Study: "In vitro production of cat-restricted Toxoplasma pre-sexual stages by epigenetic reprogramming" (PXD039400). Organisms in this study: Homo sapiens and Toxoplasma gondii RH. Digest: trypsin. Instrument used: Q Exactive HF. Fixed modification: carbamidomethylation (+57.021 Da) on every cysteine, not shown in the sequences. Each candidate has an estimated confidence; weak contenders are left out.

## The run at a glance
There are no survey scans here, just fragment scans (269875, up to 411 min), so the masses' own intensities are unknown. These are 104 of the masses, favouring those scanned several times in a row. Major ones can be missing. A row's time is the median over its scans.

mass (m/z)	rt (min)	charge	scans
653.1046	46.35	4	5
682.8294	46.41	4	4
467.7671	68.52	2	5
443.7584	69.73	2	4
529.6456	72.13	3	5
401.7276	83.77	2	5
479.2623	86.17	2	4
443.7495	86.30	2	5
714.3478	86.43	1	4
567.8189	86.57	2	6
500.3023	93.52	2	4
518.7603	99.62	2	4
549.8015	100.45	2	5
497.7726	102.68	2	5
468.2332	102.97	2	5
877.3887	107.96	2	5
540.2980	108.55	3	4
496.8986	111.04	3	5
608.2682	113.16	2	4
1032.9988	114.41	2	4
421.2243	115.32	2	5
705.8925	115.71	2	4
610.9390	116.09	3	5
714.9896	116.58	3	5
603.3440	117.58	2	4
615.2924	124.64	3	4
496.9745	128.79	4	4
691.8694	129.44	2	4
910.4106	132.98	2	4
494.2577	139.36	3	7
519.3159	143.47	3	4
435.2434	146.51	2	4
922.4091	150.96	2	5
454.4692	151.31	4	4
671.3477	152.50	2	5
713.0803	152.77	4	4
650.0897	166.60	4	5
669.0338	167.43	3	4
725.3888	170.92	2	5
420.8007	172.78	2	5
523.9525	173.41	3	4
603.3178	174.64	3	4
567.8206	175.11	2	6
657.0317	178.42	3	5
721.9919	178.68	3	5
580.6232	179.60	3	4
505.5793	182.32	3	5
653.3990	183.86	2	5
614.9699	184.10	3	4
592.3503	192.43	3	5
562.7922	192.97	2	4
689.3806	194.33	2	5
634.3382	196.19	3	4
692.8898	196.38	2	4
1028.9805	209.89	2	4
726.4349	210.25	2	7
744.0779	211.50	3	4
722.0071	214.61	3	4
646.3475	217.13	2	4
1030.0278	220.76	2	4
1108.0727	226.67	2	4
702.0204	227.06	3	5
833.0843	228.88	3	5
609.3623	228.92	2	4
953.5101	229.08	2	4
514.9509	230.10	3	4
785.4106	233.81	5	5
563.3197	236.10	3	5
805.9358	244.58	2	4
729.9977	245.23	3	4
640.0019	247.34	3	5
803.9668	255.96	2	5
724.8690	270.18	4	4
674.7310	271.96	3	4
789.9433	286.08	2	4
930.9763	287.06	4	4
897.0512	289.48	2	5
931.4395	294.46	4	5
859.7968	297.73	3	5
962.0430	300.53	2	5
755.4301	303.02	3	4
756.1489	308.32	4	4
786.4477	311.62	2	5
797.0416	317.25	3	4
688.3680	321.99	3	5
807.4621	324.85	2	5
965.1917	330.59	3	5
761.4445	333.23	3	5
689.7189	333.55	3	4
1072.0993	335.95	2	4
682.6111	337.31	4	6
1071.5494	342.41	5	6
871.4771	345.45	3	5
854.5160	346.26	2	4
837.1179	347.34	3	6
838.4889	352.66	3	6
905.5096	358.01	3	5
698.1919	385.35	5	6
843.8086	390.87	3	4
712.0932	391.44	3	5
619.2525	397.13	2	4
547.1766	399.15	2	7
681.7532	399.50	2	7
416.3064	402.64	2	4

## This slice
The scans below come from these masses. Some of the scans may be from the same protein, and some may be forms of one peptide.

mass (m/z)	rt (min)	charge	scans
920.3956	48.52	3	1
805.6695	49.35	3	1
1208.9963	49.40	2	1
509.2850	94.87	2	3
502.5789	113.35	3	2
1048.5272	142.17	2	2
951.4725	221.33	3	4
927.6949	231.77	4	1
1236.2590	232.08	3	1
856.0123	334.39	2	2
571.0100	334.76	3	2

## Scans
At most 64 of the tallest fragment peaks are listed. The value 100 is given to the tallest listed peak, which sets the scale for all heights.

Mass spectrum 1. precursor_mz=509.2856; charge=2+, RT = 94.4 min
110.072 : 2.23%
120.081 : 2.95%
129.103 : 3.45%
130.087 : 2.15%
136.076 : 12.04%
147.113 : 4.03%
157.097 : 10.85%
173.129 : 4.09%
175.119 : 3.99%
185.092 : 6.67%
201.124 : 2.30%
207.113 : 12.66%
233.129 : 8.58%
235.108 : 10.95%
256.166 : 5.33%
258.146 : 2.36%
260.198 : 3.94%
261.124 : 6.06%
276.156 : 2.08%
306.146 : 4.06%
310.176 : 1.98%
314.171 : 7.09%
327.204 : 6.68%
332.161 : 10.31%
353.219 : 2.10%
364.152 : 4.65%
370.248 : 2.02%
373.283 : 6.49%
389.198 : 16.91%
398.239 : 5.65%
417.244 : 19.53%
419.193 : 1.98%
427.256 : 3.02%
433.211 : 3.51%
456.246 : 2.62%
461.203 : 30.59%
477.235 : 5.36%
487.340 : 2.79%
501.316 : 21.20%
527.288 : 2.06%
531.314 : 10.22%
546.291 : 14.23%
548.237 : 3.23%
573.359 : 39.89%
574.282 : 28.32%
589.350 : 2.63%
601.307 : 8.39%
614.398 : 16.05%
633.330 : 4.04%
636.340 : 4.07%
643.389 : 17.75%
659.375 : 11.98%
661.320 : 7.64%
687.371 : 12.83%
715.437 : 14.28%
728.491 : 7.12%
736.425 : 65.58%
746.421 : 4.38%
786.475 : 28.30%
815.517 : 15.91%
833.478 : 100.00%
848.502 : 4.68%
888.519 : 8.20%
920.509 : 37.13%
Rank 1: PSPYAELLK (secure, 99%)
From: Dense granule protein 4 (GRA4, Q27002, Toxoplasma gondii)
Explained peaks: 147.11: y1, 260.20: y2, 373.28: y3, 573.36: y5, 736.43: y6, 833.48: y7, 417.24: y7^2, 920.51: y8, 185.09: b2, 129.10: y1-H2O, 130.09: y1-NH3, 157.10: a2, 207.11: int. YA-CO, 233.13: int. PY-CO, 235.11: int. YA, 261.12: int. PY, 314.17: int. AEL, 332.16: int. PYA, 364.15: int. YAE, 419.19: int. SPYA, 427.26: int. AELL, 461.20: int. PYAE, 477.24: int. YAEL, 687.37: int. PYAELL, 136.08: Imm-Y

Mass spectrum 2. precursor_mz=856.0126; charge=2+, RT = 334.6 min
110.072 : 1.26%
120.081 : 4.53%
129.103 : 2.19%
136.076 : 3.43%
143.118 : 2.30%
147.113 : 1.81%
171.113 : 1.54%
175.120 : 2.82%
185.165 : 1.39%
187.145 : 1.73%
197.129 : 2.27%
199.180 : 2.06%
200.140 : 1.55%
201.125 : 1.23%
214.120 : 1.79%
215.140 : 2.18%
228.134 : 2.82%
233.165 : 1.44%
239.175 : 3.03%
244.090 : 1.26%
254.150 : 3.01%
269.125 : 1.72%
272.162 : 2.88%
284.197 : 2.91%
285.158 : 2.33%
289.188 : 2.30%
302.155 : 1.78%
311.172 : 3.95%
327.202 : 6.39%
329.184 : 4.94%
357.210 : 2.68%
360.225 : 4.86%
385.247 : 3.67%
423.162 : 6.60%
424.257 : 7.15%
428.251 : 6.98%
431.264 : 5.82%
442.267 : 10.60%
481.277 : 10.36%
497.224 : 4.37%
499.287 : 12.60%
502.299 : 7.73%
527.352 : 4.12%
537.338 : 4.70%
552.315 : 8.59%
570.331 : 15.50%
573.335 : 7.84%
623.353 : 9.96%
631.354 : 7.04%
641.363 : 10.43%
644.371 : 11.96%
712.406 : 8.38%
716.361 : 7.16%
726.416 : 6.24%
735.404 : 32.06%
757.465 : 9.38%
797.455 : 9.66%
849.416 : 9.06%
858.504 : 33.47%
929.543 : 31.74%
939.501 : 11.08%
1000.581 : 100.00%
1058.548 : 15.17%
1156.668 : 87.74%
Rank 1: GILTGLGVAATLAAAAAAAK (secure, 99%)
From: Dense granule protein 4 (GRA4, Q27002, Toxoplasma gondii)
Explained peaks: 147.11: y1, 289.19: y3, 360.23: y4, 431.26: y5, 502.30: y6, 573.34: y7, 644.37: y8, 757.47: y9, 858.50: y10, 929.54: y11, 1000.58: y12, 1156.67: y14, 171.11: b2, 284.20: b3, 385.25: b4, 442.27: b5, 129.10: y1-H2O, 200.14: y2-H2O, 201.13: y2-NH3, 272.16: y3-NH3, 570.33: y14-NH3^2, 424.26: b5-H2O, 537.34: b6-H2O, 143.12: a2, 187.15: int. LT-CO, 197.13: int. LT-H2O, 214.12: int. AAA, 215.14: int. LT, 228.13: int. GLG, 285.16: int. AAAA, 327.20: int. GLGV, 329.18: int. TGLG

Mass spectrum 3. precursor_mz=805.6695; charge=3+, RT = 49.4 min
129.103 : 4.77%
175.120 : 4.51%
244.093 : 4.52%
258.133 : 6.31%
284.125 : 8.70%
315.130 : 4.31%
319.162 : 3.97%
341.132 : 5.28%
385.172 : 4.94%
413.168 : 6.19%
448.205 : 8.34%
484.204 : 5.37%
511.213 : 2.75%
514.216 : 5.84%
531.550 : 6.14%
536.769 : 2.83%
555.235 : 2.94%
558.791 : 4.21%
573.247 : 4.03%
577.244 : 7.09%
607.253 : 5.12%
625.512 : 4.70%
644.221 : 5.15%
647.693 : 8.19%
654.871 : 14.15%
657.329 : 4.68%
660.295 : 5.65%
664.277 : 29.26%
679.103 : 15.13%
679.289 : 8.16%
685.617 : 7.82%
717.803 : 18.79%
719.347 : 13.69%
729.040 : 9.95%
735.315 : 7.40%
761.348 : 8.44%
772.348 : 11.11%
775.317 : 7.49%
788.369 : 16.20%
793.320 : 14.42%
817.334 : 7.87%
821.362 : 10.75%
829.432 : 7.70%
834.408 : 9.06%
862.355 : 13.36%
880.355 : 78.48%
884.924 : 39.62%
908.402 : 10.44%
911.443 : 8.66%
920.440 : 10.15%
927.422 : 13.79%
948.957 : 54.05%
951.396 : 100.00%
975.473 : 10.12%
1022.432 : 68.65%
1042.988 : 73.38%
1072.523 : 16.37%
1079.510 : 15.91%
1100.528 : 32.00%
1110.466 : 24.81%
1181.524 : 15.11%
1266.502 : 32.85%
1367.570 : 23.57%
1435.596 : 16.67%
Rank 1: DSSSSESTVTPADEAASESEEGDK (probable, 90%)
From: Dense granule protein 4 (GRA4, Q27002, Toxoplasma gondii)
Explained peaks: 319.16: y3, 448.21: y4, 577.24: y5, 664.28: y6, 793.32: y7, 951.40: y9, 1022.43: y10, 1266.50: y12, 717.80: y14^2, 880.36: b9, 129.10: y1-H2O, 775.32: y7-H2O, 862.36: b9-H2O, 284.13: int. PAD, 385.17: int. TPAD, 413.17: int. PADE, 484.20: int. PADEA

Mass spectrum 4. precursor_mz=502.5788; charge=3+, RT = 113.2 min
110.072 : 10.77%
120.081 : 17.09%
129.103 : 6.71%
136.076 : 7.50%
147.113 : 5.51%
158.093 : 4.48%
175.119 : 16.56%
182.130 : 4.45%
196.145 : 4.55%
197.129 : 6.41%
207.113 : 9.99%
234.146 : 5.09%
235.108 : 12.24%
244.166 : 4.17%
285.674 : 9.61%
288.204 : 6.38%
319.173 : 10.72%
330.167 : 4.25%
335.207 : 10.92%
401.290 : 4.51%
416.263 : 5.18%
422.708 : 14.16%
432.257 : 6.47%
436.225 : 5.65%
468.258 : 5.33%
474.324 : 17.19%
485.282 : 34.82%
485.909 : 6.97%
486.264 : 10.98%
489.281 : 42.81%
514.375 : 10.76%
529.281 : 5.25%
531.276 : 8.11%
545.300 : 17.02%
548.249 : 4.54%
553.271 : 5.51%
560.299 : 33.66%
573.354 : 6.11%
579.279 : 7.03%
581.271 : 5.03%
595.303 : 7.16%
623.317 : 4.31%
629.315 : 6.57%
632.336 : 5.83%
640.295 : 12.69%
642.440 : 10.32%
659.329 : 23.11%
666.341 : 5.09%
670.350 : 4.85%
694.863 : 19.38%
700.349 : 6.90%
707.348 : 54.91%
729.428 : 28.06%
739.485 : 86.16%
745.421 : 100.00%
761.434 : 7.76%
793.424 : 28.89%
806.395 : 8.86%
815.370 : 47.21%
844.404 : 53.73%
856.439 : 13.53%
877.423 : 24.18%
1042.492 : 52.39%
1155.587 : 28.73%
Rank 1: SFGSHLADMAGLSGR (secure, 99%)
From: Dense granule protein 4 (GRA4, Q27002, Toxoplasma gondii)
Explained peaks: 175.12: y1, 319.17: y3, 432.26: y4, 489.28: y5, 806.40: y8, 877.42: y9, 235.11: b2, 629.32: b6, 700.35: b7, 815.37: b8, 158.09: y1-NH3, 207.11: a2, 110.07: Imm-H, 120.08: Imm-F

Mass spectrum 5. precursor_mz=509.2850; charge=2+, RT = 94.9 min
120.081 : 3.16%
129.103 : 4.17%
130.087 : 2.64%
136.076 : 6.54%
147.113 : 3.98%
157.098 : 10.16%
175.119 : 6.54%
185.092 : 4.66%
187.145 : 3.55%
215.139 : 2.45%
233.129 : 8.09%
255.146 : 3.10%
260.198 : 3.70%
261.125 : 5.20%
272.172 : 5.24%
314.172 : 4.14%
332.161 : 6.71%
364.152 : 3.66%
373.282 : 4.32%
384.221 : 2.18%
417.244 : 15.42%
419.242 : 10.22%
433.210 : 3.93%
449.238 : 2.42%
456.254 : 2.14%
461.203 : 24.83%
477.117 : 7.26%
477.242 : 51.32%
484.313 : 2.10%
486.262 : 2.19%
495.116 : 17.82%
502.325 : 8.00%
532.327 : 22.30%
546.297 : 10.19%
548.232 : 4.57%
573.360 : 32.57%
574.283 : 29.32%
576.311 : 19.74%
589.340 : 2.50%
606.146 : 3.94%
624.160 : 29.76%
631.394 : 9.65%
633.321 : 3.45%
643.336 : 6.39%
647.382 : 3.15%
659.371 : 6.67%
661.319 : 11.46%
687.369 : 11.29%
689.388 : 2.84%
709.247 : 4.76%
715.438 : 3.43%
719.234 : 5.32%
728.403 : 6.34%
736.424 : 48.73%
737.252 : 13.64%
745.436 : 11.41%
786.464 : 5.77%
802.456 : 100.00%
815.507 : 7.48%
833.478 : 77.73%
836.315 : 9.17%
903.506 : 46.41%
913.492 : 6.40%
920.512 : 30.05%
The same precursor as scan 1. Shared peaks include scan 1's y1, y2, y3, y5, y6, y7, y7^2 and y8.
Rank 1: PSPYAELLK (secure, 99%)
From: Dense granule protein 4 (GRA4, Q27002, Toxoplasma gondii)
Explained peaks: 147.11: y1, 260.20: y2, 373.28: y3, 502.33: y4, 573.36: y5, 736.42: y6, 833.48: y7, 417.24: y7^2, 920.51: y8, 185.09: b2, 129.10: y1-H2O, 130.09: y1-NH3, 484.31: y4-H2O, 157.10: a2, 314.17: int. AEL, 332.16: int. PYA, 364.15: int. YAE, 461.20: int. PYAE, 687.37: int. PYAELL, 136.08: Imm-Y

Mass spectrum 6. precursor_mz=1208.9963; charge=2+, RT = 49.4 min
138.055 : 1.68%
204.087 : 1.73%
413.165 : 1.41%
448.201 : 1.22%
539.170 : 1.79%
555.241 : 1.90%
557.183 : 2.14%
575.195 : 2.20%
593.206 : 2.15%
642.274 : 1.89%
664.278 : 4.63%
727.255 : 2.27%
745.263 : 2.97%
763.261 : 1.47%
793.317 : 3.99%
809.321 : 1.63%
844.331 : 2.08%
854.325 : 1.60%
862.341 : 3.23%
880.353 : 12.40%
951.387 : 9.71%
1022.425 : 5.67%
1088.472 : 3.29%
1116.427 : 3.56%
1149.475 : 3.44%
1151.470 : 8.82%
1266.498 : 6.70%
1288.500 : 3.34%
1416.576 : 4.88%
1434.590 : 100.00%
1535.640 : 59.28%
Rank 1: DSSSSESTVTPADEAASESEEGDK with an M+2 precursor (probable, 90%)
From: Dense granule protein 4 (GRA4, Q27002, Toxoplasma gondii)
Explained peaks: 448.20: y4, 664.28: y6, 793.32: y7, 951.39: y9, 1022.43: y10, 1151.47: y11, 1266.50: y12, 1434.59: y14, 593.21: b6, 880.35: b9, 1535.64: b16, 1416.58: y14-H2O, 575.20: b6-H2O, 862.34: b9-H2O, 413.17: int. PADE, 555.24: int. PADEAA

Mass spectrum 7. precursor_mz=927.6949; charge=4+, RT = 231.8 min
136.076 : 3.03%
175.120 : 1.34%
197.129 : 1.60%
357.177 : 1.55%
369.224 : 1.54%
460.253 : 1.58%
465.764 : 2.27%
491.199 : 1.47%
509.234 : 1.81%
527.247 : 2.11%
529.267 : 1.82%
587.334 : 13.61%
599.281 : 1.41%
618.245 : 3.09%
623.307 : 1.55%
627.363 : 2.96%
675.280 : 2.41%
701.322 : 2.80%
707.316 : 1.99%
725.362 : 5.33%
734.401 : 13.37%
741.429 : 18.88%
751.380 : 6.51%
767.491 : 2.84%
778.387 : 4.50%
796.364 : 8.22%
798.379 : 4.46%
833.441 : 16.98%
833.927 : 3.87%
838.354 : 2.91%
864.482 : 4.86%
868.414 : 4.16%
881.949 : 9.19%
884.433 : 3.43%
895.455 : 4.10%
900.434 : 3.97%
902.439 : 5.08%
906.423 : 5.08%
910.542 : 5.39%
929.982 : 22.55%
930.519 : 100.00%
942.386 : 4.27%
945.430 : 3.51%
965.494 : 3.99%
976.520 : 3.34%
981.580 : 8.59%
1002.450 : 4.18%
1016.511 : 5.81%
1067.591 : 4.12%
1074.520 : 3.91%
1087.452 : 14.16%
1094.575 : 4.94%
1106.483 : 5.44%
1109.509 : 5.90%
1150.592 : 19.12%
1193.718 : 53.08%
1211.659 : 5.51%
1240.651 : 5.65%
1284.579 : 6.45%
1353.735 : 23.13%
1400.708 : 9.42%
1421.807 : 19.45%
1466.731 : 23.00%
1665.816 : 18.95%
Rank 1: QQSQYGYSYPGTTSTPTPPPPASYGYPVFPAFPR with an M+1 precursor (probable, 90%)
From: Dense granule protein 4 (GRA4, Q27002, Toxoplasma gondii)
Explained peaks: 175.12: y1, 587.33: y5, 734.40: y6, 930.52: y8, 465.76: y8^2, 1150.59: y10, 1400.71: y12, 1665.82: y15, 833.44: y15^2, 881.95: y16^2, 942.39: b8, 618.25: b5-NH3, 675.28: b6-NH3, 1087.45: b9-H2O, 197.13: int. PV, 357.18: int. PGTT, 460.25: int. PPPPA, 136.08: Imm-Y

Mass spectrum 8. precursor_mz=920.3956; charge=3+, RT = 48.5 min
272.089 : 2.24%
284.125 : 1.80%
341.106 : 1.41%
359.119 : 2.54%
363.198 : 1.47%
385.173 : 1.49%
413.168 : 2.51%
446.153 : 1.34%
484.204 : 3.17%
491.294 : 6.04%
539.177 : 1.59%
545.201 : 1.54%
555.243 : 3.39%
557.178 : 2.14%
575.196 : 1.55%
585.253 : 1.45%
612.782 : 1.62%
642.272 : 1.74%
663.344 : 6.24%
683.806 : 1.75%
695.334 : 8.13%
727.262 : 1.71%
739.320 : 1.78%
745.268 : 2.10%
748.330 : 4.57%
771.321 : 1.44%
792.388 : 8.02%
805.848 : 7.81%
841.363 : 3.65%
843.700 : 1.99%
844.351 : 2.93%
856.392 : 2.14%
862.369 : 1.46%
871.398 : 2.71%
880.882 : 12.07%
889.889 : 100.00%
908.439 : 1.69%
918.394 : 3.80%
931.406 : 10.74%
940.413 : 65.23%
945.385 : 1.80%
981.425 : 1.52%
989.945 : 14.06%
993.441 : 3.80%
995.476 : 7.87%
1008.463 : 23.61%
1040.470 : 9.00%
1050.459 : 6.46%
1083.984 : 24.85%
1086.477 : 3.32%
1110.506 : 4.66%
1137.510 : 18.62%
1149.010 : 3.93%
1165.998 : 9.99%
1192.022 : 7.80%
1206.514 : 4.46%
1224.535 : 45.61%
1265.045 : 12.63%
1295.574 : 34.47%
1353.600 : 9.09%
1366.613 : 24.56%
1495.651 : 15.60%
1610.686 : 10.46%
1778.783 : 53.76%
Compared with scan 3, the neutral mass is about 344.18 Da heavier. Moved by the same mass: scan 3's y3 to 663.34 (y6 here), y4 to 792.39 (y7 here), y6 to 1008.46 (y9 here), y7 to 1137.51 (y10 here), y9 to 1295.57 (y12 here).
Rank 1: DSSSSESTVTPADEAASESEEGDKTSR (secure, 99%)
From: Dense granule protein 4 (GRA4, Q27002, Toxoplasma gondii)
Explained peaks: 363.20: y3, 491.29: y4, 663.34: y6, 792.39: y7, 1008.46: y9, 1137.51: y10, 1224.54: y11, 1295.57: y12, 1366.61: y13, 683.81: y13^2, 1495.65: y14, 748.33: y14^2, 1610.69: y15, 805.85: y15^2, 841.36: y16^2, 1778.78: y17, 889.89: y17^2, 940.41: y18^2, 989.95: y19^2, 1040.47: y20^2, 1083.98: y21^2, 1192.02: y23^2, 1206.51: y11-H2O, 739.32: y14-H2O^2, 880.88: y17-H2O^2, 931.41: y18-H2O^2, 981.43: y19-NH3^2, 272.09: b3-H2O, 359.12: b4-H2O, 446.15: b5-H2O, 575.20: b6-H2O, 284.13: int. PAD, 385.17: int. TPAD, 413.17: int. PADE, 484.20: int. PADEA, 555.24: int. PADEAA

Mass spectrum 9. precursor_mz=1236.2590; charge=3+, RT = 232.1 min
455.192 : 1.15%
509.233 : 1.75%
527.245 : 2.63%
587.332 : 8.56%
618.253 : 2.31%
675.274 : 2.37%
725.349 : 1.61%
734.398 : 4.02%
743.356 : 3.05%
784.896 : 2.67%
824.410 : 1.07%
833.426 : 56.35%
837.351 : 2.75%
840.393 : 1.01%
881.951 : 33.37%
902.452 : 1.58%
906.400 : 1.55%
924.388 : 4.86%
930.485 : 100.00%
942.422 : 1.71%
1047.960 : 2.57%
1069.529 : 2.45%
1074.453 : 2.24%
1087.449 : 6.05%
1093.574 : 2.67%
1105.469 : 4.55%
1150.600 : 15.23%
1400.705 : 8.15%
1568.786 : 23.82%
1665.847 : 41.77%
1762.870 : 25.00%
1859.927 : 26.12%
Rank 1: QQSQYGYSYPGTTSTPTPPPPASYGYPVFPAFPR (probable, 90%)
From: Dense granule protein 4 (GRA4, Q27002, Toxoplasma gondii)
Explained peaks: 587.33: y5, 734.40: y6, 1093.57: y9, 1150.60: y10, 1400.71: y12, 1568.79: y14, 784.90: y14^2, 1665.85: y15, 833.43: y15^2, 1762.87: y16, 881.95: y16^2, 1859.93: y17, 930.49: y17^2, 1105.47: b9, 824.41: y15-H2O^2, 455.19: b4-NH3, 618.25: b5-NH3, 675.27: b6-NH3, 837.35: b7-H2O, 924.39: b8-H2O, 1087.45: b9-H2O

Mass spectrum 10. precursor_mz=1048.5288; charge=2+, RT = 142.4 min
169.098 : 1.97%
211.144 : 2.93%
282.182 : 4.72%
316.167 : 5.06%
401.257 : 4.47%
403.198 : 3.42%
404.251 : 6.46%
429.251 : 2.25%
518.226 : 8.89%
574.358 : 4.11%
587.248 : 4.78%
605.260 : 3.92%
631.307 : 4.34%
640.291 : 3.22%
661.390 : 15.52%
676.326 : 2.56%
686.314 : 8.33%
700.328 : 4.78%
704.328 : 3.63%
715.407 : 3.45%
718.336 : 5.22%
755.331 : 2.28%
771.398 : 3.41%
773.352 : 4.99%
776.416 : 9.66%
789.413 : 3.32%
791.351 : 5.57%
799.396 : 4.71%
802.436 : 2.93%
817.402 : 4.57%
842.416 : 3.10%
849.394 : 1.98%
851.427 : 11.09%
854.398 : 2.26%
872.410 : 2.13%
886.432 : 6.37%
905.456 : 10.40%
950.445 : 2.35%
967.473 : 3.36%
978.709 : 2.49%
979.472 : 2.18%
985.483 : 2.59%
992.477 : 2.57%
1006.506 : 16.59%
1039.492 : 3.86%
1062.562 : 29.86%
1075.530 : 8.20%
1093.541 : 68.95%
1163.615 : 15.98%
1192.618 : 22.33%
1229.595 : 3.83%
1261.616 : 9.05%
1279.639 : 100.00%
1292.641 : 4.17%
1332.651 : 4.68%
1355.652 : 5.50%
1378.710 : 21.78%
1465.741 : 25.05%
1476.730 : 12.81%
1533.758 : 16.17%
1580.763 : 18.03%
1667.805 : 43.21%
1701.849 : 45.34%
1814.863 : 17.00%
Rank 1: LPAFSDSVSVSTEDSGLTGVK (secure, 99%)
From: Dense granule protein 4 (GRA4, Q27002, Toxoplasma gondii)
Explained peaks: 404.25: y4, 574.36: y6, 661.39: y7, 776.42: y8, 905.46: y9, 1006.51: y10, 1093.54: y11, 1192.62: y12, 1279.64: y13, 1378.71: y14, 1465.74: y15, 1580.76: y16, 1667.81: y17, 1814.86: y18, 211.14: b2, 282.18: b3, 429.25: b4, 631.31: b6, 718.34: b7, 817.40: b8, 1075.53: y11-H2O, 1261.62: y13-H2O, 700.33: b7-H2O, 799.40: b8-H2O, 886.43: b9-H2O, 401.26: a4, 789.41: a8, 169.10: int. PA, 316.17: int. PAF, 403.20: int. PAFS, 518.23: int. PAFSD, 605.26: int. PAFSDS

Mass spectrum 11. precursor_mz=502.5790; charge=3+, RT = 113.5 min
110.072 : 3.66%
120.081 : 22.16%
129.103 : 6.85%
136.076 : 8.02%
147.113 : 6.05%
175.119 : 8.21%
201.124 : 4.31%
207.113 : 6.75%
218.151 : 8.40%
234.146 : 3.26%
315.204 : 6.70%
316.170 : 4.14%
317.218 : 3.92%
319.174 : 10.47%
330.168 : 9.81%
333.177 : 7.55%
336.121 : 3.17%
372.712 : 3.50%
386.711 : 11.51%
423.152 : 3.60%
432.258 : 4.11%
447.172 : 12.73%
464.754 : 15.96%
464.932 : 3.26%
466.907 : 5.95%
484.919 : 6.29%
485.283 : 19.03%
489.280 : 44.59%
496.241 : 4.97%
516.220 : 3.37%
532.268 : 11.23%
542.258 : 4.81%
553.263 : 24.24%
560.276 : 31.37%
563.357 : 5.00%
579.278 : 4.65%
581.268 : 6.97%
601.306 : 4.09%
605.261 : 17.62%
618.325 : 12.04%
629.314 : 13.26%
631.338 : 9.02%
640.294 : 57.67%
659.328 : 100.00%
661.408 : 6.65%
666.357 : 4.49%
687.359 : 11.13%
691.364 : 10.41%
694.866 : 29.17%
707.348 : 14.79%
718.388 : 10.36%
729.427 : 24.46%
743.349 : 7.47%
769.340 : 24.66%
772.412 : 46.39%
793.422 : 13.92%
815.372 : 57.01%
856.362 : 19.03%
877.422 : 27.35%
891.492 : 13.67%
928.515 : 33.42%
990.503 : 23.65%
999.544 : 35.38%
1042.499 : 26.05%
Same precursor as scan 4 and at about the same time. Recurring here: scan 4's b8, y1, y3, y4, y5 and y9.
Rank 1: SFGSHLADMAGLSGR (secure, 99%)
From: Dense granule protein 4 (GRA4, Q27002, Toxoplasma gondii)
Explained peaks: 175.12: y1, 319.17: y3, 432.26: y4, 489.28: y5, 691.36: y7, 877.42: y9, 990.50: y10, 516.22: b5, 815.37: b8, 207.11: a2, 110.07: Imm-H, 120.08: Imm-F

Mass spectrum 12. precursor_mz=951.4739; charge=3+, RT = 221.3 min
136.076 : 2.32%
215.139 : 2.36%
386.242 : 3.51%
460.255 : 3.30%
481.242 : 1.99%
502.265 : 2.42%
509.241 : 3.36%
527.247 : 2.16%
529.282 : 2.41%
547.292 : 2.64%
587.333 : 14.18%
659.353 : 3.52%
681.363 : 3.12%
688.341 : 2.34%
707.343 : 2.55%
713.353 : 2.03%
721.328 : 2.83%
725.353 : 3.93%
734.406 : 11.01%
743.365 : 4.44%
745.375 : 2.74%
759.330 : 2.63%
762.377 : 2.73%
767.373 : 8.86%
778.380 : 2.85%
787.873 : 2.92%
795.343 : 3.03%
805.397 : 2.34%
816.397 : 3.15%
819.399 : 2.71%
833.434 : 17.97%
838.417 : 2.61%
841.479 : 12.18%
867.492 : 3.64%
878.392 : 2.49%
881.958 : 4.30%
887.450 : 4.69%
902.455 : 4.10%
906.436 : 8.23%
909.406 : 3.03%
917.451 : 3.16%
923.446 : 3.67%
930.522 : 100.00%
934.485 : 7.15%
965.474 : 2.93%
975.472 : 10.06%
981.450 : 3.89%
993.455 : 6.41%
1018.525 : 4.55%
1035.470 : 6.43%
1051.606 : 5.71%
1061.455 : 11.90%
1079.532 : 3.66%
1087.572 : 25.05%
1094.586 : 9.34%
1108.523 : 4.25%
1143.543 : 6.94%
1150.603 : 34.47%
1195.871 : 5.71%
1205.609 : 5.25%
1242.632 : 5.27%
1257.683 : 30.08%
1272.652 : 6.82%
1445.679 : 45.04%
Relative to scan 9, the neutral mass is about 854.36 Da lighter. Recurring here: that scan's y5, y6, y10, y15^2 and y16^2.
Rank 1: SYPGTTSTPTPPPPASYGYPVFPAFPR (probable, 90%)
From: Dense granule protein 4 (GRA4, Q27002, Toxoplasma gondii)
Explained peaks: 587.33: y5, 734.41: y6, 930.52: y8, 547.29: y9^2, 1150.60: y10, 833.43: y15^2, 881.96: y16^2, 795.34: b8, 993.46: b10, 460.26: int. PPPPA, 659.35: int. PVFPAF, 136.08: Imm-Y

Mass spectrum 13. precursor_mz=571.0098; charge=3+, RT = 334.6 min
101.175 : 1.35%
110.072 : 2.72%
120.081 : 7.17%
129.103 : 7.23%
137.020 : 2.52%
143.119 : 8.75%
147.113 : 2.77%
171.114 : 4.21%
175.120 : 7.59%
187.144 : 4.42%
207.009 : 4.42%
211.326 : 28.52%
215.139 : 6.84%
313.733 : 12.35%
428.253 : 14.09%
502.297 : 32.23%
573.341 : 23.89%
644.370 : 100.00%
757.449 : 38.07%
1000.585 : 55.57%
Same neutral mass as scan 2, at another charge and at about the same time. Shared peaks include scan 2's b2, y1, y6, y7, y8, y9 and y12.
Rank 1: GILTGLGVAATLAAAAAAAK (probable, 90%)
From: Dense granule protein 4 (GRA4, Q27002, Toxoplasma gondii)
Explained peaks: 147.11: y1, 502.30: y6, 573.34: y7, 644.37: y8, 757.45: y9, 1000.59: y12, 171.11: b2, 129.10: y1-H2O, 143.12: a2, 187.14: int. LT-CO, 215.14: int. LT

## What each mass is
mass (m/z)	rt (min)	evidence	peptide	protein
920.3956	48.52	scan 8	DSSSSESTVTPADEAASESEEGDKTSR	GRA4
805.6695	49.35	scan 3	DSSSSESTVTPADEAASESEEGDK	GRA4
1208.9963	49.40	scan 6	DSSSSESTVTPADEAASESEEGDK with an M+2 precursor	GRA4
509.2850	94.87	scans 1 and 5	PSPYAELLK	GRA4
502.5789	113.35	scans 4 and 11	SFGSHLADMAGLSGR	GRA4
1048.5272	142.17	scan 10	LPAFSDSVSVSTEDSGLTGVK	GRA4
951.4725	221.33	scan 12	SYPGTTSTPTPPPPASYGYPVFPAFPR	GRA4
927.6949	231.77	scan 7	QQSQYGYSYPGTTSTPTPPPPASYGYPVFPAFPR with an M+1 precursor	GRA4
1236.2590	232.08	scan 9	QQSQYGYSYPGTTSTPTPPPPASYGYPVFPAFPR	GRA4
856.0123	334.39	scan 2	GILTGLGVAATLAAAAAAAK	GRA4
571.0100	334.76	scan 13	GILTGLGVAATLAAAAAAAK	GRA4

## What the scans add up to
- Scans 1, 2, 3, 4, 5, 6, 7, 8, 9, 10, 11, 12 and 13: 8 peptides of Dense granule protein 4 (GRA4, Q27002, Toxoplasma gondii). These scans cover residues 24-38, 187-268, 275-294 and 329-337 of its 345 residues.